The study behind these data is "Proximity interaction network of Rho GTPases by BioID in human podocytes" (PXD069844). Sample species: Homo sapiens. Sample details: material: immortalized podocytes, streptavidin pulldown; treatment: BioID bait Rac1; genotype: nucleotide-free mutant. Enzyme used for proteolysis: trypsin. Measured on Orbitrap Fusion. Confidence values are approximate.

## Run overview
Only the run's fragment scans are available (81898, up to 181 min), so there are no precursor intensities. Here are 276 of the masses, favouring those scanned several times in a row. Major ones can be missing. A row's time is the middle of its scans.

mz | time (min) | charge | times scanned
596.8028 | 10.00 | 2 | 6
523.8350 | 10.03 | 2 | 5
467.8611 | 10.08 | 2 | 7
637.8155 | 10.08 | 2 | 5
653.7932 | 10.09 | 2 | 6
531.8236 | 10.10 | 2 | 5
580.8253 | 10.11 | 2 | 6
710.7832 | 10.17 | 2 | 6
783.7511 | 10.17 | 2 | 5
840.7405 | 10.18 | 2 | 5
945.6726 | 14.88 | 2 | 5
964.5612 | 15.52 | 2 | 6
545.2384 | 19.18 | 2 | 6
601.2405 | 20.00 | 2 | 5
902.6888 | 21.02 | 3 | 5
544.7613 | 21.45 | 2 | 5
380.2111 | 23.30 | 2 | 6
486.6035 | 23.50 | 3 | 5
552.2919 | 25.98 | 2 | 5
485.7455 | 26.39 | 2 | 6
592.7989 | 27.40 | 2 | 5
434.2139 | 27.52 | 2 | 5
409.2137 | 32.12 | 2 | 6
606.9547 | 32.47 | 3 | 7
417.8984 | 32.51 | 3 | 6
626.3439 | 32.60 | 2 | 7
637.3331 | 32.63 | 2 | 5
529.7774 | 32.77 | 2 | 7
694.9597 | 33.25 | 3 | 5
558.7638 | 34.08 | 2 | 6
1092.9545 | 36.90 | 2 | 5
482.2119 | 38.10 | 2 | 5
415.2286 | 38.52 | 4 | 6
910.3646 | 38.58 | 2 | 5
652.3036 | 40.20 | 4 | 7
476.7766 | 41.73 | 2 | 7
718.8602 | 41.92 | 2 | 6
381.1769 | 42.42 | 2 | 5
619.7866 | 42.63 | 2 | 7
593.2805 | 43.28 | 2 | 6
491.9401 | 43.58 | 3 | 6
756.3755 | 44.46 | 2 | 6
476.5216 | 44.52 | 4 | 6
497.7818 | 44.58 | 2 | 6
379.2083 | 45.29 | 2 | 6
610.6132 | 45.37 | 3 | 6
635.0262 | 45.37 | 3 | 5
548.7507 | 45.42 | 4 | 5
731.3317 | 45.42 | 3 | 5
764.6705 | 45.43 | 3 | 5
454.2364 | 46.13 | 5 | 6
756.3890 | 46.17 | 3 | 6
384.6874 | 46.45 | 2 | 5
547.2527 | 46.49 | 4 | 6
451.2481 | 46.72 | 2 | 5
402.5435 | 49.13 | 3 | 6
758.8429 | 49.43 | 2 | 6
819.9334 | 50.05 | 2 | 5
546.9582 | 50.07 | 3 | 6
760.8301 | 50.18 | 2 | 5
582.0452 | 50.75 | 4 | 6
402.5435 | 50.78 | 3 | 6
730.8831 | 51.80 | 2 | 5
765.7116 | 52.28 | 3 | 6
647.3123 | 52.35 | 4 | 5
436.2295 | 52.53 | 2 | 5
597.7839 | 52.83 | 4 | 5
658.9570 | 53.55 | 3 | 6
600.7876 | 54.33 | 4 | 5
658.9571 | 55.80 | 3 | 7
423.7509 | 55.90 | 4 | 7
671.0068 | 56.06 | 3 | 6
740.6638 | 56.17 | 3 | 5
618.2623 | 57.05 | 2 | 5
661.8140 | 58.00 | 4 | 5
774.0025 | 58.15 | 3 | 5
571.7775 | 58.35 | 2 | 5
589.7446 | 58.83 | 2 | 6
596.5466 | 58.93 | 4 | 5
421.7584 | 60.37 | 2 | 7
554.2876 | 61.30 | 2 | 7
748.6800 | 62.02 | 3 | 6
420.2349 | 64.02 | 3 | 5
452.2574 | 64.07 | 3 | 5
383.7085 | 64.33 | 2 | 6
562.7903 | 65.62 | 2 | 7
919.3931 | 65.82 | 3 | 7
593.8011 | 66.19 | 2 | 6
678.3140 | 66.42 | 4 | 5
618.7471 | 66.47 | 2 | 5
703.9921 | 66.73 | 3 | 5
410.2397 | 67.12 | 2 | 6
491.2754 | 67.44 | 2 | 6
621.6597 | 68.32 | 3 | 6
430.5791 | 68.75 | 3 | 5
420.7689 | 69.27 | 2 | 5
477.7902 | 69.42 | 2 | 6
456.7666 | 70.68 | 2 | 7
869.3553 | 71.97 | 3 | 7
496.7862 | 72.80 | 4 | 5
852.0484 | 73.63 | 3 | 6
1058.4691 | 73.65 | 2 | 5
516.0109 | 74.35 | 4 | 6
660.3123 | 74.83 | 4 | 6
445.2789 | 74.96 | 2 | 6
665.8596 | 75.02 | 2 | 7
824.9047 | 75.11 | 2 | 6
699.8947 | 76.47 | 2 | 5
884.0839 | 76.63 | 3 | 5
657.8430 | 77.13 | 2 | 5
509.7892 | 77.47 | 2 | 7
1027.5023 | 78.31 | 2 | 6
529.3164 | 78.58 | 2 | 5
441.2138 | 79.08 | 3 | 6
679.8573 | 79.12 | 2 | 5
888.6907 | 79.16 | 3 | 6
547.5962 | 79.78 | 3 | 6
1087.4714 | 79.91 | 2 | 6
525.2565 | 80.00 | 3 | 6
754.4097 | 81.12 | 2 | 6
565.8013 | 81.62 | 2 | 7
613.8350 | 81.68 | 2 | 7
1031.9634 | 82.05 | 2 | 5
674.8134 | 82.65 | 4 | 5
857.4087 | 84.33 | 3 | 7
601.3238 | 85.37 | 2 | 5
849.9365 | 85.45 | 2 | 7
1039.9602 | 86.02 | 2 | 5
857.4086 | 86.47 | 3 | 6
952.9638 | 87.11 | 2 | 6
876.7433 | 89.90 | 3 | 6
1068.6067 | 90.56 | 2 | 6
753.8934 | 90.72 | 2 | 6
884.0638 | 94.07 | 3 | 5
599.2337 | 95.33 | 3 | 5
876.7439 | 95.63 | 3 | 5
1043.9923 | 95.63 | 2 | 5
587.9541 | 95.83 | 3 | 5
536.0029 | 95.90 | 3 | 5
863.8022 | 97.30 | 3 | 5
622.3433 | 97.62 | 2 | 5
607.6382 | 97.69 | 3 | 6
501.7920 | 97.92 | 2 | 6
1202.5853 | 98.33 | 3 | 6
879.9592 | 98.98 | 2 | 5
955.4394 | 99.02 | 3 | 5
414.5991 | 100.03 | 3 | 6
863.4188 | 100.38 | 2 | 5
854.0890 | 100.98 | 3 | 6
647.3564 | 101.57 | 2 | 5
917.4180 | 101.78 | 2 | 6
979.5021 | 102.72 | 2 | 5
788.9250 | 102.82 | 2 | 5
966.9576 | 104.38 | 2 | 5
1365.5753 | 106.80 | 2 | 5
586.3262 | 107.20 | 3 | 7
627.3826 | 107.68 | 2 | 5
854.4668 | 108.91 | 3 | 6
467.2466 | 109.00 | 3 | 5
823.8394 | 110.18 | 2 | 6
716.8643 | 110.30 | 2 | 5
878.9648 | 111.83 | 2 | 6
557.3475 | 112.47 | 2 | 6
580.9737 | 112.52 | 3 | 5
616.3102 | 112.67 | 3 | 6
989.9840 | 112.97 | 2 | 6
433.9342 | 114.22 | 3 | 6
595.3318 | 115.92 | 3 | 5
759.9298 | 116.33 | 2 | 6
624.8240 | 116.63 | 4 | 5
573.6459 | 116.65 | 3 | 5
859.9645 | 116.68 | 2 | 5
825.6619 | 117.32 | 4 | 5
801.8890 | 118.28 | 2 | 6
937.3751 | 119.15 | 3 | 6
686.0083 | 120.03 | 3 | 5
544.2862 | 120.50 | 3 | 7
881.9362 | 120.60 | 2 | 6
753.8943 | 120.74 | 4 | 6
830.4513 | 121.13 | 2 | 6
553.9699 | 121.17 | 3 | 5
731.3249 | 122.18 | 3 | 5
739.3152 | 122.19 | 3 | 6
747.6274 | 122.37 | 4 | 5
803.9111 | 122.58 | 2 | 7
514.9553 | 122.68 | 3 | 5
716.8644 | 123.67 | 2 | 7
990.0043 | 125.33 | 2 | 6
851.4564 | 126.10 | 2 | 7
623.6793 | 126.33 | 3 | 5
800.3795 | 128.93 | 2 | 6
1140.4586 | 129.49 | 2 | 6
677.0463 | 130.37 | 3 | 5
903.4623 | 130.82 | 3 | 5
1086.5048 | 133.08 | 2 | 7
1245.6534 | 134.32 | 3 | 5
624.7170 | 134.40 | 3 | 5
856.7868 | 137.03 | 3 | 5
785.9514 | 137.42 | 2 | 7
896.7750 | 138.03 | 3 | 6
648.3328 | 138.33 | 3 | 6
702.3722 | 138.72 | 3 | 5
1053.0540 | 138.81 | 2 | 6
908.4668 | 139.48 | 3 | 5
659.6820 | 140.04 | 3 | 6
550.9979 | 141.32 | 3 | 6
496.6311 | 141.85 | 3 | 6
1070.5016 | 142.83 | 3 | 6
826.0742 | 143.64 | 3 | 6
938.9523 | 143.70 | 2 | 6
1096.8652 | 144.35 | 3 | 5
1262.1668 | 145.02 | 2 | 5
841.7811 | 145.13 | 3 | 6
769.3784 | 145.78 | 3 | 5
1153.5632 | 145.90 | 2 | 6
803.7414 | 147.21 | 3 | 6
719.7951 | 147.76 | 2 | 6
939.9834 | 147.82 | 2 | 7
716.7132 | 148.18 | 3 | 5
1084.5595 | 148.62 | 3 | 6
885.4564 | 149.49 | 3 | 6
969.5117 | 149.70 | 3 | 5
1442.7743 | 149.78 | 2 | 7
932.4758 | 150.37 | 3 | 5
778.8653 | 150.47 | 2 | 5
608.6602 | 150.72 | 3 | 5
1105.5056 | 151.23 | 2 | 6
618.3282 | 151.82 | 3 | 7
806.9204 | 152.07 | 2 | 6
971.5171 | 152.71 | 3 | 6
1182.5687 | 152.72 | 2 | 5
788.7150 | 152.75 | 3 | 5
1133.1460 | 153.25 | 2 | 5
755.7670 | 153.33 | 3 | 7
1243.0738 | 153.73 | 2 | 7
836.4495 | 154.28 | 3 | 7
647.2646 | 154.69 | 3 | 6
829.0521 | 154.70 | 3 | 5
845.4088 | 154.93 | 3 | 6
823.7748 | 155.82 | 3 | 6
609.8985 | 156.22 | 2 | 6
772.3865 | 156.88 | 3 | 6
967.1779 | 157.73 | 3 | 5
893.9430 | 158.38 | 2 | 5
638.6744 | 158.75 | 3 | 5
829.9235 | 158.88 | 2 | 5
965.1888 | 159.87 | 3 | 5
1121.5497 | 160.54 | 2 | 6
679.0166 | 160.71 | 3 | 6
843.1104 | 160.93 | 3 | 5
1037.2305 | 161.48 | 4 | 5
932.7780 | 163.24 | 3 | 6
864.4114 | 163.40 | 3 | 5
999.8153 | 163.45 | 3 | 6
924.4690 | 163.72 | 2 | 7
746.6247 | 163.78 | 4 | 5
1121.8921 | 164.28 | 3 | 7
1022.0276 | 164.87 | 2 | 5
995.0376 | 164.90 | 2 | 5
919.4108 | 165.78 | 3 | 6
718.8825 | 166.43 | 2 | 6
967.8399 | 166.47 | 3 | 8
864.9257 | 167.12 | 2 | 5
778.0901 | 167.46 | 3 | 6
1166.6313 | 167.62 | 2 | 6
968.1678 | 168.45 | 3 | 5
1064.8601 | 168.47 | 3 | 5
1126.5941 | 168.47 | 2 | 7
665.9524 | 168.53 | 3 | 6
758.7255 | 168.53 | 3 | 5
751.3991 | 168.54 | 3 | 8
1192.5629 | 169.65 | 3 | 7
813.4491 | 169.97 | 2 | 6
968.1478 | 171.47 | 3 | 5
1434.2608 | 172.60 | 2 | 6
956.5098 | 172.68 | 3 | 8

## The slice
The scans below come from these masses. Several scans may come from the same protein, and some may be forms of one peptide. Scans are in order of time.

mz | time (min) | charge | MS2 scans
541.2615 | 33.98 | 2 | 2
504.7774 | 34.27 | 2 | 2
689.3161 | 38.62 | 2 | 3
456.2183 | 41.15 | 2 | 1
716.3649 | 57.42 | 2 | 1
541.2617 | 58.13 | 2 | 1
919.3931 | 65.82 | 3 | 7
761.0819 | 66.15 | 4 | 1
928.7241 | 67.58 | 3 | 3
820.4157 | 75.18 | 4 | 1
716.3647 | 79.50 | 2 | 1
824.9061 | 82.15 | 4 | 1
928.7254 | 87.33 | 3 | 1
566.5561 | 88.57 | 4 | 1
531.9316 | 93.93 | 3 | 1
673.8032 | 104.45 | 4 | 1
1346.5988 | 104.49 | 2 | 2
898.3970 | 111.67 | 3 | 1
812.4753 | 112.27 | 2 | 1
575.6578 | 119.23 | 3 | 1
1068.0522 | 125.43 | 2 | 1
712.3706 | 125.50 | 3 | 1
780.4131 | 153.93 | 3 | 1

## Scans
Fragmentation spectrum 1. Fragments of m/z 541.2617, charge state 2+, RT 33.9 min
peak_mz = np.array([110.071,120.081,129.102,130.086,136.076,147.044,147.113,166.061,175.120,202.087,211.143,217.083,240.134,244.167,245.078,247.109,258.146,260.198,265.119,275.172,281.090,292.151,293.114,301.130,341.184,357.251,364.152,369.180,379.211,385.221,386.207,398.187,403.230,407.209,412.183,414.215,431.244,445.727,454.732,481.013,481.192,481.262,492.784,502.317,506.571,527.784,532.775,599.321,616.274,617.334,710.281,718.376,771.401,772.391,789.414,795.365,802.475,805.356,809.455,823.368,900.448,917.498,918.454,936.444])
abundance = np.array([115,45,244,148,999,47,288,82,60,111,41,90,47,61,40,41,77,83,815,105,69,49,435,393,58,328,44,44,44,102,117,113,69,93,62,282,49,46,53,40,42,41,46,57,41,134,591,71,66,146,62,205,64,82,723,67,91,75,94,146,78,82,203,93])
Likeliest peptide: YEATS[Formyl]VQQK
Confidence: fairly high
Source protein: Torsin-1A-interacting protein 1 (TOR1AIP1, Q5JTV8)
Ions assigned:
129.102 y1-H2O
130.086 y1-NH3
136.076 imm Y
147.113 y1
217.083 internal-TS[Formyl]
258.146 y2-NH3
265.119 a2
275.172 y2
293.114 b2
364.152 b3
385.221 y3-H2O
386.207 y3-NH3
403.230 y3
599.321 y5-H2O
718.376 y6
771.401 y7-H2O
772.391 y7-NH3
789.414 y7
900.448 y8-H2O
918.454 y8

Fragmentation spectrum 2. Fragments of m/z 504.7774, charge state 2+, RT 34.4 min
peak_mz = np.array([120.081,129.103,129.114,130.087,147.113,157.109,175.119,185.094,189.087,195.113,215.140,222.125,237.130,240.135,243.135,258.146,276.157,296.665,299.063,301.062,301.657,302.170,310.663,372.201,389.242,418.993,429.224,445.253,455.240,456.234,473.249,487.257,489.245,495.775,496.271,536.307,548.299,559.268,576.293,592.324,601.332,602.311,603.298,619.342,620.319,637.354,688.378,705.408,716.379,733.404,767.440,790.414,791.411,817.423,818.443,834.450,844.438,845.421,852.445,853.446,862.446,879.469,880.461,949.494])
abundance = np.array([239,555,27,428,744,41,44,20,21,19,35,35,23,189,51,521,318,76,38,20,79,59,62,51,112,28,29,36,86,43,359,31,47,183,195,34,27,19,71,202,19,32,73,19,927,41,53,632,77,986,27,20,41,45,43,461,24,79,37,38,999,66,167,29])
Likeliest peptide: RSQTFLEK
Confidence: high
Source protein: Torsin-1A-interacting protein 1 (TOR1AIP1, Q5JTV8)
Ions assigned:
120.081 imm F
129.103 y1-H2O
129.114 a1
130.087 y1-NH3
147.113 y1
215.140 internal-LE-CO
237.130 b4²⁺
243.135 internal-LE
258.146 y2-H2O
276.157 y2
301.657 b5-H2O²⁺
310.663 b5²⁺
372.201 b3
389.242 y3
445.253 a4
455.240 b4-H2O
473.249 b4
495.775 p-H2O²⁺
496.271 p-NH3²⁺
536.307 y4
592.324 a5
602.311 b5-H2O
603.298 b5-NH3
620.319 b5
637.354 y5
705.408 a6
716.379 b6-NH3
733.404 b6
834.450 a7
844.438 b7-H2O
845.421 b7-NH3
852.445 y7
853.446 y7 M+1
862.446 b7

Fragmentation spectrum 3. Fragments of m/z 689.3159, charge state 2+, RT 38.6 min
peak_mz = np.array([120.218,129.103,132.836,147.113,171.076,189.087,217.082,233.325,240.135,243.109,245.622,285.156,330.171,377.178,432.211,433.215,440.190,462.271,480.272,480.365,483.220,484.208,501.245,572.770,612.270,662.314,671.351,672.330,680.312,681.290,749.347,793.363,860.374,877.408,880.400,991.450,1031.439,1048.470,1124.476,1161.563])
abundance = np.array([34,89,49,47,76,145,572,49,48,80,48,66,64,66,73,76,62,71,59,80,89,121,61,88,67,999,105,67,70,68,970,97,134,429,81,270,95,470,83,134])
Likeliest peptide: SELGNQSPSTS[Formyl]SR
Confidence: low
Next best: SELGNQSPSTSS[Formyl]R - low; SELGNQSPS[Formyl]TSSR - very low
Same sequence; the site is what is uncertain.
Source protein: Torsin-1A-interacting protein 1 (TOR1AIP1, Q5JTV8)
Ions assigned, assuming the first:
189.087 a2
217.082 b2
243.109 internal-NQ
285.156 internal-LGN
330.171 b3
377.178 y3
483.220 b5-H2O
484.208 b5-NH3
572.770 y11-NH3²⁺
612.270 b6-NH3
662.314 y6
680.312 p-H2O²⁺
749.347 y7
860.374 y8-NH3
877.408 y8
991.450 y9
1031.439 y10-NH3
1048.470 y10
1161.563 y11

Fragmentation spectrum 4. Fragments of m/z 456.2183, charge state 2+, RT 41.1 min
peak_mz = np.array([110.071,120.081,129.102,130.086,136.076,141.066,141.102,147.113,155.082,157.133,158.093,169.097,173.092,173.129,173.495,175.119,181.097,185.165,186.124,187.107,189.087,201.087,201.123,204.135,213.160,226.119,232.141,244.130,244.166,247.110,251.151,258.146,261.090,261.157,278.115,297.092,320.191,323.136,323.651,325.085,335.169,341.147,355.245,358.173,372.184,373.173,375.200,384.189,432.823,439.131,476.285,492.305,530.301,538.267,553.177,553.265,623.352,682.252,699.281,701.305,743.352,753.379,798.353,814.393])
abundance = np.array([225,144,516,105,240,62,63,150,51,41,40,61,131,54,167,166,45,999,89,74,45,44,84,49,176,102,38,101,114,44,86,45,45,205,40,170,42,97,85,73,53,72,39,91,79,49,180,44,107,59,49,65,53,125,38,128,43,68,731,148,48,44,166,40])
Likeliest peptide: LVC[Carboxymethyl]YNNK
Confidence: high
Source protein: Junctional adhesion molecule A (F11R, Q9Y624)
Ions assigned:
129.102 y1-H2O
130.086 y1-NH3
136.076 imm Y
147.113 y1
185.165 a2
213.160 b2
244.130 y2-NH3
261.090 internal-VC[Carboxymethyl]
261.157 y2
278.115 internal-YN
297.092 internal-C[Carboxymethyl]Y-CO
325.085 internal-C[Carboxymethyl]Y
358.173 y3-NH3
375.200 y3
439.131 internal-C[Carboxymethyl]YN
538.267 y4
553.177 internal-C[Carboxymethyl]YNN
682.252 y5-NH3
699.281 y5
798.353 y6

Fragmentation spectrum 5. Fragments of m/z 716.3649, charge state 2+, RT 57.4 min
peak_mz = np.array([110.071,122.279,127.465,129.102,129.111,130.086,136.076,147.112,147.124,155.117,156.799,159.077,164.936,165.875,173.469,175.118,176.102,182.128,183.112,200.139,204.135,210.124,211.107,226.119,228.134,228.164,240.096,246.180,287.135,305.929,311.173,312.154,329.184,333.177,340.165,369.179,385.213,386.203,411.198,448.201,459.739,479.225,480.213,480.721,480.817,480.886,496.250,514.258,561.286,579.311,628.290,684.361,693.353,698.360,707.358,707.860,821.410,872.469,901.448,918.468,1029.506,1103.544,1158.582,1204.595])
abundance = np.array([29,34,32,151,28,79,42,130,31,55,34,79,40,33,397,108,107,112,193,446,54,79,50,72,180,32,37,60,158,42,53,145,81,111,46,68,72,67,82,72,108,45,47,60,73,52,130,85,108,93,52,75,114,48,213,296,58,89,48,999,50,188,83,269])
Likeliest peptide: QVTGQPQNAS[Formyl]FVK
Confidence: fairly high
Source protein: Torsin-1A-interacting protein 1 (TOR1AIP1, Q5JTV8)
Ions assigned:
129.102 y1-H2O
130.086 y1-NH3
147.112 y1
159.077 internal-TG
200.139 a2
210.124 b2-H2O
211.107 b2-NH3
226.119 internal-QP
228.134 b2
246.180 y2
287.135 internal-TGQ
311.173 b3-H2O
312.154 b3-NH3
329.184 b3
369.179 b4-NH3
386.203 b4
411.198 internal-GQPQ
459.739 y8²⁺
496.250 b5-H2O
514.258 b5
579.311 y5
693.353 y6
707.358 p-H2O²⁺
707.860 p-NH3²⁺
821.410 y7
901.448 y8-NH3
918.468 y8
1029.506 y9-NH3
1103.544 y10
1204.595 y11

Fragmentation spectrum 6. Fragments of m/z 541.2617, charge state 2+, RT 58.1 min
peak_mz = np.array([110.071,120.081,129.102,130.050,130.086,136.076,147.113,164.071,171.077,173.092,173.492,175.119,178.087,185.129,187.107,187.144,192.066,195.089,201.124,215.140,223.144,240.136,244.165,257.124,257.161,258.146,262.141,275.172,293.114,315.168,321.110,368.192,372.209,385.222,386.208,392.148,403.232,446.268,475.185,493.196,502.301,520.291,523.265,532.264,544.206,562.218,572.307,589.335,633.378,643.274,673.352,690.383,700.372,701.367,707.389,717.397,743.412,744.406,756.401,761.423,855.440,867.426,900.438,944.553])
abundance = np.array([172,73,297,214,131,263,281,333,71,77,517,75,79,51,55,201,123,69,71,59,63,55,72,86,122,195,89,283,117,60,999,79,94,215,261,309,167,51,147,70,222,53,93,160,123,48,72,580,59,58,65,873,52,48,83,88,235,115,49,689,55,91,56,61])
Same precursor as scan 1, but 24 min later. A modification may sit on another residue here, which would move the fragments between the two sites. Shared peaks include scan 1's y1, y2 and y3.
Likeliest peptide: [Formyl]-YEATSVQQK
Confidence: fairly high
Source protein: Torsin-1A-interacting protein 1 (TOR1AIP1, Q5JTV8)
Ions assigned:
129.102 y1-H2O
130.086 y1-NH3
136.076 imm Y
147.113 y1
164.071 a1
173.092 internal-AT
187.107 internal-SV
192.066 b1
257.124 internal-QQ
257.161 y2-H2O
258.146 y2-NH3
275.172 y2
293.114 a2
315.168 internal-SVQ
321.110 b2
372.209 y7-H2O²⁺
385.222 y3-H2O
386.208 y3-NH3
392.148 b3
403.232 y3
475.185 b4-H2O
493.196 b4
502.301 y4
532.264 p-H2O²⁺
562.218 b5-H2O
572.307 y5-NH3
589.335 y5
673.352 y6-NH3
690.383 y6
743.412 y7-H2O
761.423 y7

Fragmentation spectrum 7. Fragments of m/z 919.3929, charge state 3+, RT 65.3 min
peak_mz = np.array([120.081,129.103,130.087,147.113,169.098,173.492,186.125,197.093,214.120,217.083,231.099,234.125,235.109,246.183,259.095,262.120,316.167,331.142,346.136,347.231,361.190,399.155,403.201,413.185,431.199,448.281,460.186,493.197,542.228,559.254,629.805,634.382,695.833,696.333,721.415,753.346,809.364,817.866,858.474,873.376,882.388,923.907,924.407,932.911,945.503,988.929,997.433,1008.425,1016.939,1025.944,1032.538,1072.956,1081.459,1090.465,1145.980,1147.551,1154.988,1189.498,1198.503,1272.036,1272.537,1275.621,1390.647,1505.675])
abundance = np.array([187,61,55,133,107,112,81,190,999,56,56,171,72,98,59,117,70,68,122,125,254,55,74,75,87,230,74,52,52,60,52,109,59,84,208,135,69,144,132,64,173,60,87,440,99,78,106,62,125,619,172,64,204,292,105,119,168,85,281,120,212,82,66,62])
Likeliest peptide: VNFSEEGETEEDDQDSSHSSVTTVK
Confidence: high
Source protein: Torsin-1A-interacting protein 1 (TOR1AIP1, Q5JTV8)
Ions assigned:
120.081 imm F
129.103 y1-H2O
130.087 y1-NH3
147.113 y1
186.125 a2
197.093 b2-NH3
214.120 b2
217.083 internal-SE
231.099 internal-ET
234.125 internal-NF-CO
235.109 internal-FS
246.183 y2
259.095 internal-EE
262.120 internal-NF
347.231 y3
361.190 b3
431.199 b4-NH3
448.281 y4
493.197 internal-FSEE
559.254 b5-H2O
629.805 y12-NH3²⁺
634.382 y6
695.833 y13²⁺
696.333 y13²⁺ M+1
721.415 y7
753.346 y14²⁺
817.866 y15²⁺
858.474 y8
873.376 y16-H2O²⁺
882.388 y16²⁺
923.907 y17-H2O²⁺
924.407 y17-NH3²⁺
932.911 y17²⁺
945.503 y9
988.929 y18-NH3²⁺
997.433 y18²⁺
1016.939 y19-H2O²⁺
1025.944 y19²⁺
1032.538 y10
1081.459 y20-H2O²⁺
1090.465 y20²⁺
1145.980 y21-H2O²⁺
1154.988 y21²⁺
1189.498 y22-H2O²⁺
1198.503 y22²⁺
1272.036 y23²⁺
1272.537 y23²⁺ M+1
1275.621 y12
1390.647 y13
1505.675 y14

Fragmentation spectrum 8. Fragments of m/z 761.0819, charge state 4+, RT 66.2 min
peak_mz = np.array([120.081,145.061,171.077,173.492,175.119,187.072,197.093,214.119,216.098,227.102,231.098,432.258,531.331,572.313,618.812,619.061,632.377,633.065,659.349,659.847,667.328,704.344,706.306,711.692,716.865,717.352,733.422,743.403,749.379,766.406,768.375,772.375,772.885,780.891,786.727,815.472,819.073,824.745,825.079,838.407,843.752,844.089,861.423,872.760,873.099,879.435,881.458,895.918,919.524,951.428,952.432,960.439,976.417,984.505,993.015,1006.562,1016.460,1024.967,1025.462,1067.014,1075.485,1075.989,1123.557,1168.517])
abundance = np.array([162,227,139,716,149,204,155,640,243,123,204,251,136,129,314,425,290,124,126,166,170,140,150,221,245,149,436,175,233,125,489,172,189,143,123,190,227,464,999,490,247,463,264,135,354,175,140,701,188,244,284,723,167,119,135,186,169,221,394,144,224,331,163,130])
Compared with scan 7, the neutral mass is about 285.14 Da heavier. Shared peaks include scan 7's b2. Moved by the same mass: scan 7's y1 to 432.258 (y3 here), y2 to 531.331 (y4 here), y3 to 632.377 (y5 here), y4 to 733.422 (y6 here), y6 to 919.524 (y8 here).
Likeliest peptide: VNFSEEGETEEDDQDSSHSSVTTVK[Carboxymethyl]AR
Confidence: medium
Source protein: Torsin-1A-interacting protein 1 (TOR1AIP1, Q5JTV8), if the peptide is right
Ions assigned:
120.081 imm F
175.119 y1
197.093 b2-NH3
214.119 b2
432.258 y3
531.331 y4
572.313 y10²⁺
632.377 y5
659.349 y12²⁺
659.847 y12²⁺ M+1
706.306 b6
716.865 y13²⁺
733.422 y6
772.375 y14-NH3²⁺
780.891 y14²⁺
815.472 y7-NH3
838.407 y15²⁺
895.918 y16²⁺
919.524 y8
951.428 y17-H2O²⁺
960.439 y17²⁺
1006.562 y9
1016.460 y18-NH3²⁺
1024.967 y18²⁺
1025.462 y18²⁺ M+1
1075.485 y19²⁺
1075.989 y19²⁺ M+1
1168.517 y21²⁺

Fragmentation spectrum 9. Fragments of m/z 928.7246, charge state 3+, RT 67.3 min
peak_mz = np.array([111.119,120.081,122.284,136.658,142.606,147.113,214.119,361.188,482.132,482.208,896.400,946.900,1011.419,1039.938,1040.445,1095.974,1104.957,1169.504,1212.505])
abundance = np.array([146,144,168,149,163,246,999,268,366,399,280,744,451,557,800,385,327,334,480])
Likeliest peptide: VNFSEEGETEEDDQDS[Formyl]SHSSVTTVK
Confidence: very low
Next best: VNFSEEGETEEDDQDSS[Formyl]HSSVTTVK - very low; VNFSEEGETEEDDQDSSHS[Formyl]SVTTVK - very low; VNFSEEGETEEDDQDSSHSS[Formyl]VTTVK - very low
Same sequence; the site is what is uncertain.
Source protein: Torsin-1A-interacting protein 1 (TOR1AIP1, Q5JTV8), if the peptide is right
Ions assigned, assuming the first:
120.081 imm F
147.113 y1
214.119 b2
361.188 b3
946.900 y17²⁺
1011.419 y18²⁺
1039.938 y19²⁺
1040.445 y19²⁺ M+1
1212.505 y22²⁺

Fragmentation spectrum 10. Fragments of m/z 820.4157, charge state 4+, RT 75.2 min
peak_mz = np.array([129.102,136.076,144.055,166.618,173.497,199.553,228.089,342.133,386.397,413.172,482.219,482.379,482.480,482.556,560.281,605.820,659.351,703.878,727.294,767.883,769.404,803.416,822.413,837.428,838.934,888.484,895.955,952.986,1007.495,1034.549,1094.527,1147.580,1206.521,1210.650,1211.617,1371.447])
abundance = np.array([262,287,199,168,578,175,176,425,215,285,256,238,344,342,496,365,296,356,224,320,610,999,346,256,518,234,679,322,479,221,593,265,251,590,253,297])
Likeliest peptide: KIYQNIQDGSLDLNAAESGVQHKPSAPQGGR
Confidence: fairly high
Source protein: Ras-related protein Rab-14 (RAB14, P61106)
Ions assigned:
136.076 imm Y
767.883 y15²⁺
769.404 y8
803.416 y16²⁺
837.428 b15²⁺
838.934 y17²⁺
888.484 b7
895.955 y18²⁺
1034.549 y10
1147.580 b10

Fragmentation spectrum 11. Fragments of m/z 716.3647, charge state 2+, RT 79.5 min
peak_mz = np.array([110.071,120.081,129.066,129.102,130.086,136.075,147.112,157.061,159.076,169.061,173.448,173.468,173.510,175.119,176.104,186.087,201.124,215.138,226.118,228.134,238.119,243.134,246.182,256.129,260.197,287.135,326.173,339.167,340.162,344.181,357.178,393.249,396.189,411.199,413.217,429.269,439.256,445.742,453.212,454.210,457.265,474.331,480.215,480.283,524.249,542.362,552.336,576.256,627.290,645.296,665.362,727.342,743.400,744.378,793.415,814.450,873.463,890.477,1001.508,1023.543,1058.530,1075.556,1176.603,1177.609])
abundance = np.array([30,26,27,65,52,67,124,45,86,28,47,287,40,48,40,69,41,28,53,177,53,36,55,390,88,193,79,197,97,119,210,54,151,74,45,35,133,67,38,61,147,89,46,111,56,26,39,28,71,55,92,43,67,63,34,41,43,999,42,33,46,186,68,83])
Likeliest peptide: [Formyl]-QVTGQPQNASFVK
Confidence: fairly high
Source protein: Torsin-1A-interacting protein 1 (TOR1AIP1, Q5JTV8)
Ions assigned:
120.081 imm F
129.066 a1
129.102 y1-H2O
130.086 y1-NH3
147.112 y1
157.061 b1
159.076 internal-TG
186.087 internal-GQ
201.124 internal-VT
226.118 internal-QP
228.134 a2
238.119 b2-H2O
246.182 y2
256.129 b2
287.135 internal-TGQ
339.167 b3-H2O
340.162 internal-PQN
357.178 b3
393.249 y3
396.189 b4-H2O
411.199 internal-GQPQ
445.742 y8²⁺
480.283 y4
524.249 b5-H2O
645.296 internal-PQNASF
665.362 y6
793.415 y7
890.477 y8
1001.508 y9-NH3
1058.530 y10-NH3
1075.556 y10
1176.603 y11
1177.609 y11 M+1

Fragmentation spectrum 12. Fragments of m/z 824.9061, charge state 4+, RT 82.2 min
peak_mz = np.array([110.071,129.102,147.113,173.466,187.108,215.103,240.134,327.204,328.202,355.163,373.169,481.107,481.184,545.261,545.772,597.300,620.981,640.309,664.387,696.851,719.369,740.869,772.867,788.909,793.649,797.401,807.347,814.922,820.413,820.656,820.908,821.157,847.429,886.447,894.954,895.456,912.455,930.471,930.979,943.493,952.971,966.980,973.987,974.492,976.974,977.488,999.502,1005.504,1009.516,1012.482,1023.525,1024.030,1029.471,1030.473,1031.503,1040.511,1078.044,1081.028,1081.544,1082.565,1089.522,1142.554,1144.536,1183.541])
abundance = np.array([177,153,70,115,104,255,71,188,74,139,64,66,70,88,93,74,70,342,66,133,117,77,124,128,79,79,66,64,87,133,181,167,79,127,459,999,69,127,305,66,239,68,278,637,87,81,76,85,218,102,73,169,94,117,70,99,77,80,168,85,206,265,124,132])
Likeliest peptide: not identified

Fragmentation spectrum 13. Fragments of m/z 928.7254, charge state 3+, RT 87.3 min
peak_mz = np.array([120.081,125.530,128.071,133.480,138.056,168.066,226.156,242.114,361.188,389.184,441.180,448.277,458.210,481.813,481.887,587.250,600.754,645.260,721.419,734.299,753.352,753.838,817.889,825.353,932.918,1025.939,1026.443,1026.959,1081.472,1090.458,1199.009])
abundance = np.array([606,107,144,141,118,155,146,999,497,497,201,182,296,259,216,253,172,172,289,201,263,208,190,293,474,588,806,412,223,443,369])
Likeliest peptide: [Formyl]-VNFSEEGETEEDDQDSSHSSVTTVK
Confidence: low
Source protein: Torsin-1A-interacting protein 1 (TOR1AIP1, Q5JTV8), if the peptide is right
Ions assigned:
120.081 imm F
128.071 b1
242.114 b2
361.188 a3
389.184 b3
448.277 y4
458.210 b4-H2O
587.250 b5-H2O
721.419 y7
734.299 b6
753.352 y14²⁺
932.918 y17²⁺
1025.939 y19²⁺
1026.443 y19²⁺ M+1
1081.472 y20-H2O²⁺
1090.458 y20²⁺

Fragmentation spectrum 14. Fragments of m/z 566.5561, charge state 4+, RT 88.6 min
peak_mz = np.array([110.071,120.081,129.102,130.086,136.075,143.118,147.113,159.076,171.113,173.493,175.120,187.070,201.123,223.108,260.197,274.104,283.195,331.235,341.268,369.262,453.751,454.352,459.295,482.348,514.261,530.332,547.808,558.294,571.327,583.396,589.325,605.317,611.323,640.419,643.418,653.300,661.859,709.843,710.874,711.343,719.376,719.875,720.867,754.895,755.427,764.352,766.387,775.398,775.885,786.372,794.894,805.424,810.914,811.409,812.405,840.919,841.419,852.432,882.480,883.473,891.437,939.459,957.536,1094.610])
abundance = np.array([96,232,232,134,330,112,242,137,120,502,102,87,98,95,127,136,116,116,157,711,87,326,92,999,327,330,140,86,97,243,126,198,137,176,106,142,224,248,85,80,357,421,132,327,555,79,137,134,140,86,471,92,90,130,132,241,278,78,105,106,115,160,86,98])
Likeliest peptide: RIVITGDADIDHDQALAQAIK
Confidence: high
Source protein: Band 4.1-like protein 3 (EPB41L3, Q9Y2J2)
Ions assigned:
110.071 imm H
129.102 y1-H2O
130.086 y1-NH3
147.113 y1
159.076 internal-TG
187.070 internal-DA
260.197 y2
274.104 internal-TGD
283.195 b5-H2O²⁺
331.235 y3
341.268 a3
369.262 b3
454.352 a4
459.295 y4
482.348 b4
530.332 y5
547.808 y10²⁺
583.396 b5
605.317 y11²⁺
640.419 b6
643.418 y6
661.859 y12²⁺
719.376 y13²⁺
719.875 y13²⁺ M+1
754.895 y14²⁺
766.387 b14-H2O²⁺
775.398 b14²⁺
810.914 b15²⁺
811.409 b15²⁺ M+1
812.405 y15²⁺
840.919 y16²⁺
841.419 y16²⁺ M+1
891.437 y17²⁺
939.459 y18-NH3²⁺
957.536 y9
1094.610 y10

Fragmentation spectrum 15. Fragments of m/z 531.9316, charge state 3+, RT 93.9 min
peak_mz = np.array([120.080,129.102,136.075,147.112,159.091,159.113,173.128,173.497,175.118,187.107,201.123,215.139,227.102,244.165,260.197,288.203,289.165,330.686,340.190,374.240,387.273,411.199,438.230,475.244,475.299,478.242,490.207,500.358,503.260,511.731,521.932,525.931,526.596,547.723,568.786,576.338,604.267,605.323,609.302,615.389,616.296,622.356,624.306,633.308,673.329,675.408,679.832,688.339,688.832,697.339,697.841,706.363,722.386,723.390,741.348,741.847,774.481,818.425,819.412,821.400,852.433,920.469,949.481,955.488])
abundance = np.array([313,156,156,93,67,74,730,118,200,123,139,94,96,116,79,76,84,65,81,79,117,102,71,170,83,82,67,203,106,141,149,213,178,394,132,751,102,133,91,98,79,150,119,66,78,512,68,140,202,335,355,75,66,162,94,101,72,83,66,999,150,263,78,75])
Likeliest peptide: SIQEAPVSEDLVIR and a calcium ion in place of two protons (+37.947 Da), position not fixed by the fragments
Confidence: fairly high
Source protein: Torsin-1A-interacting protein 1 (TOR1AIP1, Q5JTV8)
Ions assigned:
173.128 a2
175.118 y1
201.123 b2
288.203 y2
387.273 y3
500.358 y4
525.931 p-H2O³⁺
568.786 y10²⁺
615.389 y5
624.306 y11-H2O²⁺
633.308 y11²⁺
688.339 y12-H2O²⁺
697.339 y12²⁺
697.841 y12²⁺ M+1

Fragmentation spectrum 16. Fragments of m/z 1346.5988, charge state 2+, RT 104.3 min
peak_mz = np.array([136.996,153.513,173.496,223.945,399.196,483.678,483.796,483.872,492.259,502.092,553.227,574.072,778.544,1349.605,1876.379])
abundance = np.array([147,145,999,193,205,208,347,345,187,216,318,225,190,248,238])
Likeliest peptide: SSSQYIESFWQSSQSQNFTAHDK
Confidence: low
Source protein: Torsin-1A-interacting protein 1 (TOR1AIP1, Q5JTV8), if the peptide is right
Ions assigned:
399.196 y3
553.227 b5
1349.605 y12

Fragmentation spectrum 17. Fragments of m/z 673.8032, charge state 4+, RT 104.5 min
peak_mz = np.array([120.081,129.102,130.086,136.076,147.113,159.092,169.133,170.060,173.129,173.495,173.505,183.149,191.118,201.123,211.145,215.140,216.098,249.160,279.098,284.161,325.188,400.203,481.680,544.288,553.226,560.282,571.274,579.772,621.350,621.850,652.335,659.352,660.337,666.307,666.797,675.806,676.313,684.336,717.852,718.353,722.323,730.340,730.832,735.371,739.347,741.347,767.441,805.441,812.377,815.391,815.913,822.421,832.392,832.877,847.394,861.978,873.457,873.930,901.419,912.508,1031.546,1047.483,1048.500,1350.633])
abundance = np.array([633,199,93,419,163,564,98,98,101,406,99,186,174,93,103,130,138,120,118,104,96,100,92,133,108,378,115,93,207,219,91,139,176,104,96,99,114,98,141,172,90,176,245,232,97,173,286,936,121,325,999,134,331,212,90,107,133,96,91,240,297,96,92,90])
Likeliest peptide: SSSQYIESFWQSSQSQNFTAHDK
Confidence: fairly high
Source protein: Torsin-1A-interacting protein 1 (TOR1AIP1, Q5JTV8)
Ions assigned:
120.081 imm F
129.102 y1-H2O
130.086 y1-NH3
136.076 imm Y
147.113 y1
159.092 imm W
553.226 b5
571.274 y5
579.772 y10-NH3²⁺
666.307 b6
666.797 y12-NH3²⁺
676.313 y17³⁺
718.353 y6
730.340 y13-H2O²⁺
730.832 y13-NH3²⁺
739.347 y13²⁺
832.392 y7
1047.483 y9

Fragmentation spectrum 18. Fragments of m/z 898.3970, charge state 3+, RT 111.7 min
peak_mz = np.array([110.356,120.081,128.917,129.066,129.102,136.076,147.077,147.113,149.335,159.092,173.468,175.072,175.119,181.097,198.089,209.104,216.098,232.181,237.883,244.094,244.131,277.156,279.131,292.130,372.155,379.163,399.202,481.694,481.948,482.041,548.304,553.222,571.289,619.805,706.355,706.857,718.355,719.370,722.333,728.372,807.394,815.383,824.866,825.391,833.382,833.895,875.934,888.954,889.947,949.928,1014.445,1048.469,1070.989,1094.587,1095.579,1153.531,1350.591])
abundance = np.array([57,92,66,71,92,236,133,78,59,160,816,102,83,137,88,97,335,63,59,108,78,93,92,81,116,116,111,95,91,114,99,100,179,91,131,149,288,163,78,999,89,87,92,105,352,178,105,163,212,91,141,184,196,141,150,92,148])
Compared with scan 17, the neutral mass is about 0.99 Da heavier. Shared peaks include scan 17's b5, y1 and y6. Shifted by that mass: that scan's y7 to 833.382, y9 to 1048.469.
Likeliest peptide: SSSQYIESFWQSSQSQN[Deamidated]FTAHDK
Confidence: high
Source protein: Torsin-1A-interacting protein 1 (TOR1AIP1, Q5JTV8)
Ions assigned:
120.081 imm F
129.102 y1-H2O
136.076 imm Y
147.077 a2
147.113 y1
159.092 imm W
175.072 b2
244.094 b3-H2O
244.131 y2-H2O
372.155 b4-H2O
379.163 internal-SQY
399.202 y3
553.222 b5
571.289 y5
718.355 y6
815.383 y7-H2O
833.382 y7
949.928 y16²⁺
1014.445 y17²⁺
1048.469 y9
1070.989 y18²⁺
1350.591 y12

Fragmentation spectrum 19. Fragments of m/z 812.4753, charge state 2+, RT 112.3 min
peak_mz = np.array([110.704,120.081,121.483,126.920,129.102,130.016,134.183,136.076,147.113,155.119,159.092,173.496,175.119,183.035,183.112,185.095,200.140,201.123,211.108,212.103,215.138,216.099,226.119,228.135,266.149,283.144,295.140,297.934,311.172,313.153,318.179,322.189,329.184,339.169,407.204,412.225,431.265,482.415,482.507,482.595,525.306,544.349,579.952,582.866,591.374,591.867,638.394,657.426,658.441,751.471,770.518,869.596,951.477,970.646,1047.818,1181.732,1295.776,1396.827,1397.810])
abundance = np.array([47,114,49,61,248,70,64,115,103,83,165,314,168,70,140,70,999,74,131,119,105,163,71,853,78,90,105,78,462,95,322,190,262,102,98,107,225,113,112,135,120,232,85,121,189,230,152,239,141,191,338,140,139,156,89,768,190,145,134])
Likeliest peptide: NLTNPNTVIILIGNK
Confidence: high
Source protein: Ras-related protein Rab-14 (RAB14, P61106)
Ions assigned:
129.102 y1-H2O
147.113 y1
183.112 internal-TV-H2O
200.140 a2
201.123 internal-TV
211.108 b2-NH3
212.103 internal-NP
216.099 internal-TN
228.135 b2
295.140 internal-TNP-H2O
311.172 b3-H2O
313.153 internal-TNP
318.179 y3
329.184 b3
431.265 y4
525.306 internal-PNTVI
544.349 y5
591.374 y11²⁺
638.394 internal-PNTVII
657.426 y6
770.518 y7
869.596 y8
970.646 y9
1181.732 y11
1295.776 y12
1396.827 y13

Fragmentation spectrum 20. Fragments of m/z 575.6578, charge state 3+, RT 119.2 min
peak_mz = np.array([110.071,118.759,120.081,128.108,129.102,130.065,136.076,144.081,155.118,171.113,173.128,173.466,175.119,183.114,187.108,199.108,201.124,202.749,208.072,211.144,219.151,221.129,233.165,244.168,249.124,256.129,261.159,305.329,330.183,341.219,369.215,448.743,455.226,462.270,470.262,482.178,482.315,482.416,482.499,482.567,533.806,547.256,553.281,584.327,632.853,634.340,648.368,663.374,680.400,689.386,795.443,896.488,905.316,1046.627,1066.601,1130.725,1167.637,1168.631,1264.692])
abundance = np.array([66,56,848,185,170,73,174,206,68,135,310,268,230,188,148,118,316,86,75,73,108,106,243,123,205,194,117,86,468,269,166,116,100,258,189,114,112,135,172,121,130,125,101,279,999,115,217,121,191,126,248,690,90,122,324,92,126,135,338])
Likeliest peptide: VTFLPTGITFK[Carboxymethyl]SVTR
Confidence: medium
Source protein: Junctional adhesion molecule A (F11R, Q9Y624), if the peptide is right
Ions assigned:
120.081 imm F
171.113 internal-GI
173.128 a2
175.119 y1
183.114 b2-H2O
187.108 internal-SV
199.108 internal-PT
201.124 b2
211.144 internal-LP
221.129 internal-TF-CO
233.165 internal-FL-CO
249.124 internal-TF
256.129 internal-PTG
261.159 internal-FL
330.183 b3-H2O
369.215 internal-LPTG
448.743 y7²⁺
462.270 y4
470.262 internal-PTGIT
533.806 y9²⁺
584.327 y10²⁺
632.853 y11²⁺
648.368 y5
689.386 y12²⁺
795.443 y6
896.488 y7
1066.601 y9
1167.637 y10
1168.631 y10 M+1
1264.692 y11

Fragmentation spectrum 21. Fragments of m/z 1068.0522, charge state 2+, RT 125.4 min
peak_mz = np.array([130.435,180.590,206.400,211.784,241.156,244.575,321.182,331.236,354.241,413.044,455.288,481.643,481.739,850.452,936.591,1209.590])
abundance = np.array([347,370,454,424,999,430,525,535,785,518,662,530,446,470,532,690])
Likeliest peptide: [Formyl]-IVITGDADIDHDQALAQAIK
Confidence: low
Source protein: Band 4.1-like protein 3 (EPB41L3, Q9Y2J2), if the peptide is right
Ions assigned:
241.156 b2
331.236 y3
354.241 b3
455.288 b4

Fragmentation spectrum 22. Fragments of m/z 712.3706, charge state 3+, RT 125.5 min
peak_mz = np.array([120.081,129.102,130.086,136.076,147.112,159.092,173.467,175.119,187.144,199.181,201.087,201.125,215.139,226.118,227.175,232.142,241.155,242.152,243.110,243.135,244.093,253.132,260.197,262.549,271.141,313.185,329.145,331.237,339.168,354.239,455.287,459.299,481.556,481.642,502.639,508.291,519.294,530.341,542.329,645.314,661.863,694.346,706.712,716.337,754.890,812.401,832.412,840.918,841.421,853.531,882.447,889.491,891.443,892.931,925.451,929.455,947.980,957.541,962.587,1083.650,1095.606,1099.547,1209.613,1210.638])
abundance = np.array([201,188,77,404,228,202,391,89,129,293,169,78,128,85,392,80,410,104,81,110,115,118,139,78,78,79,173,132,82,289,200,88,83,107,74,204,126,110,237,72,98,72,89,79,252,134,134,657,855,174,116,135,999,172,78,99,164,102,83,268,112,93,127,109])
Against scan 14, the neutral mass is about 128.11 Da lighter. Recurring here: that scan's y3, y4, y9, y12²⁺, y14²⁺, y15²⁺, y16²⁺ and y17²⁺. Moved by the same mass: that scan's b3 to 241.155 (b2 here), b4 to 354.239 (b3 here), b5 to 455.287 (b4 here).
Likeliest peptide: [Formyl]-IVITGDADIDHDQALAQAIK
Confidence: fairly high
Source protein: Band 4.1-like protein 3 (EPB41L3, Q9Y2J2)
Ions assigned:
129.102 y1-H2O
130.086 y1-NH3
147.112 y1
241.155 b2
244.093 internal-GDA
260.197 y2
271.141 internal-AQA
313.185 internal-QAL
331.237 y3
354.239 b3
455.287 b4
459.299 y4
661.863 y12²⁺
754.890 y14²⁺
812.401 y15²⁺
832.412 y16-NH3²⁺
840.918 y16²⁺
841.421 y16²⁺ M+1
882.447 y17-H2O²⁺
891.443 y17²⁺
929.455 b18-H2O²⁺
947.980 y18²⁺
957.541 y9
1209.613 y11

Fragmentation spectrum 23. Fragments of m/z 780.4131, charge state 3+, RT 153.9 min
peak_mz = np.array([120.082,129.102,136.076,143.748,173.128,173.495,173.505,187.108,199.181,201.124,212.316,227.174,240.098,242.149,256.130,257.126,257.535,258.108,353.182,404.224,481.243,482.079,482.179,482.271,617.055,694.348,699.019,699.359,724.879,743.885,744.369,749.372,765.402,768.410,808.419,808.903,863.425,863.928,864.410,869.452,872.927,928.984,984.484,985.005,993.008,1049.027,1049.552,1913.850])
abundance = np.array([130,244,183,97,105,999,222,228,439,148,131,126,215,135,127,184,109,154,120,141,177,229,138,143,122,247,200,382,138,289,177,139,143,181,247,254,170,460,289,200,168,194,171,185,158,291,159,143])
Likeliest peptide: LLQQIQEVFEELTHQVQEK
Confidence: fairly high
Source protein: Protein EURL homolog (EURL, Q9NYK6)
Ions assigned:
120.082 imm F
129.102 y1-H2O
199.181 a2
227.174 b2
404.224 y3
481.243 internal-ELTH
694.348 y11²⁺
743.885 y12²⁺
768.410 y6
808.419 y13²⁺
863.425 y14-H2O²⁺
863.928 y14-NH3²⁺
869.452 y7
928.984 y15²⁺
984.484 y16-NH3²⁺
993.008 y16²⁺

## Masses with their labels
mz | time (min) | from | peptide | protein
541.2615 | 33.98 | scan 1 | YEATS[Formyl]VQQK | TOR1AIP1
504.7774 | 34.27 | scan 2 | RSQTFLEK | TOR1AIP1
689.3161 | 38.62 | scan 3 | SELGNQSPSTS[Formyl]SR (site uncertain) | TOR1AIP1
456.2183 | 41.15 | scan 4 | LVC[Carboxymethyl]YNNK | F11R
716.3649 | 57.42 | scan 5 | QVTGQPQNAS[Formyl]FVK | TOR1AIP1
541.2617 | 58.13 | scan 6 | [Formyl]-YEATSVQQK | TOR1AIP1
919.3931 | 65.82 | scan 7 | VNFSEEGETEEDDQDSSHSSVTTVK | TOR1AIP1
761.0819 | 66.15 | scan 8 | VNFSEEGETEEDDQDSSHSSVTTVK[Carboxymethyl]AR (uncertain) | TOR1AIP1, if the peptide is right
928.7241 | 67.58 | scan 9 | VNFSEEGETEEDDQDS[Formyl]SHSSVTTVK (only a guess) | TOR1AIP1, if the peptide is right
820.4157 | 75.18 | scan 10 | KIYQNIQDGSLDLNAAESGVQHKPSAPQGGR | RAB14
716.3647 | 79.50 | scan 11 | [Formyl]-QVTGQPQNASFVK | TOR1AIP1
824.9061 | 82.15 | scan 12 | unassigned | -
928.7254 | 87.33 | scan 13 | [Formyl]-VNFSEEGETEEDDQDSSHSSVTTVK (only a guess) | TOR1AIP1, if the peptide is right
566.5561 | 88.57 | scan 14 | RIVITGDADIDHDQALAQAIK | EPB41L3
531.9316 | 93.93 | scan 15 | SIQEAPVSEDLVIR with a calcium ion in place of two protons (+37.947 Da); the site is not settled | TOR1AIP1
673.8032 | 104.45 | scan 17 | SSSQYIESFWQSSQSQNFTAHDK | TOR1AIP1
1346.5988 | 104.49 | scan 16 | SSSQYIESFWQSSQSQNFTAHDK (uncertain) | TOR1AIP1, if the peptide is right
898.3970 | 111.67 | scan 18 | SSSQYIESFWQSSQSQN[Deamidated]FTAHDK | TOR1AIP1
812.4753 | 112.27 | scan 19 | NLTNPNTVIILIGNK | RAB14
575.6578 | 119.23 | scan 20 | VTFLPTGITFK[Carboxymethyl]SVTR (uncertain) | F11R, if the peptide is right
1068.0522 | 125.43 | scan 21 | [Formyl]-IVITGDADIDHDQALAQAIK (only a guess) | EPB41L3, if the peptide is right
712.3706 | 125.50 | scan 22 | [Formyl]-IVITGDADIDHDQALAQAIK | EPB41L3
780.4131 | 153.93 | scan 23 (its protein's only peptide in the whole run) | LLQQIQEVFEELTHQVQEK | EURL (rests on one peptide)

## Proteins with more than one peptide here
- Scans 1, 2, 3, 5, 6, 7, 11, 15, 17 and 18: 7 peptides of Torsin-1A-interacting protein 1 (TOR1AIP1, Q5JTV8). These scans cover residues 179-192, 203-236, 252-274, 309-334 and 389-396 of its 583 residues. Scans 8, 9, 13 and 16 may belong here too.
- Scans 10 and 19: 2 peptides of Ras-related protein Rab-14 (RAB14, P61106). These scans cover residues 111-125 and 171-201 of its 215 residues.
- Scans 14 and 22: 2 peptides of Band 4.1-like protein 3 (EPB41L3, Q9Y2J2). These scans cover residues 1038-1058 of its 1087 residues. Scan 21 may belong here too.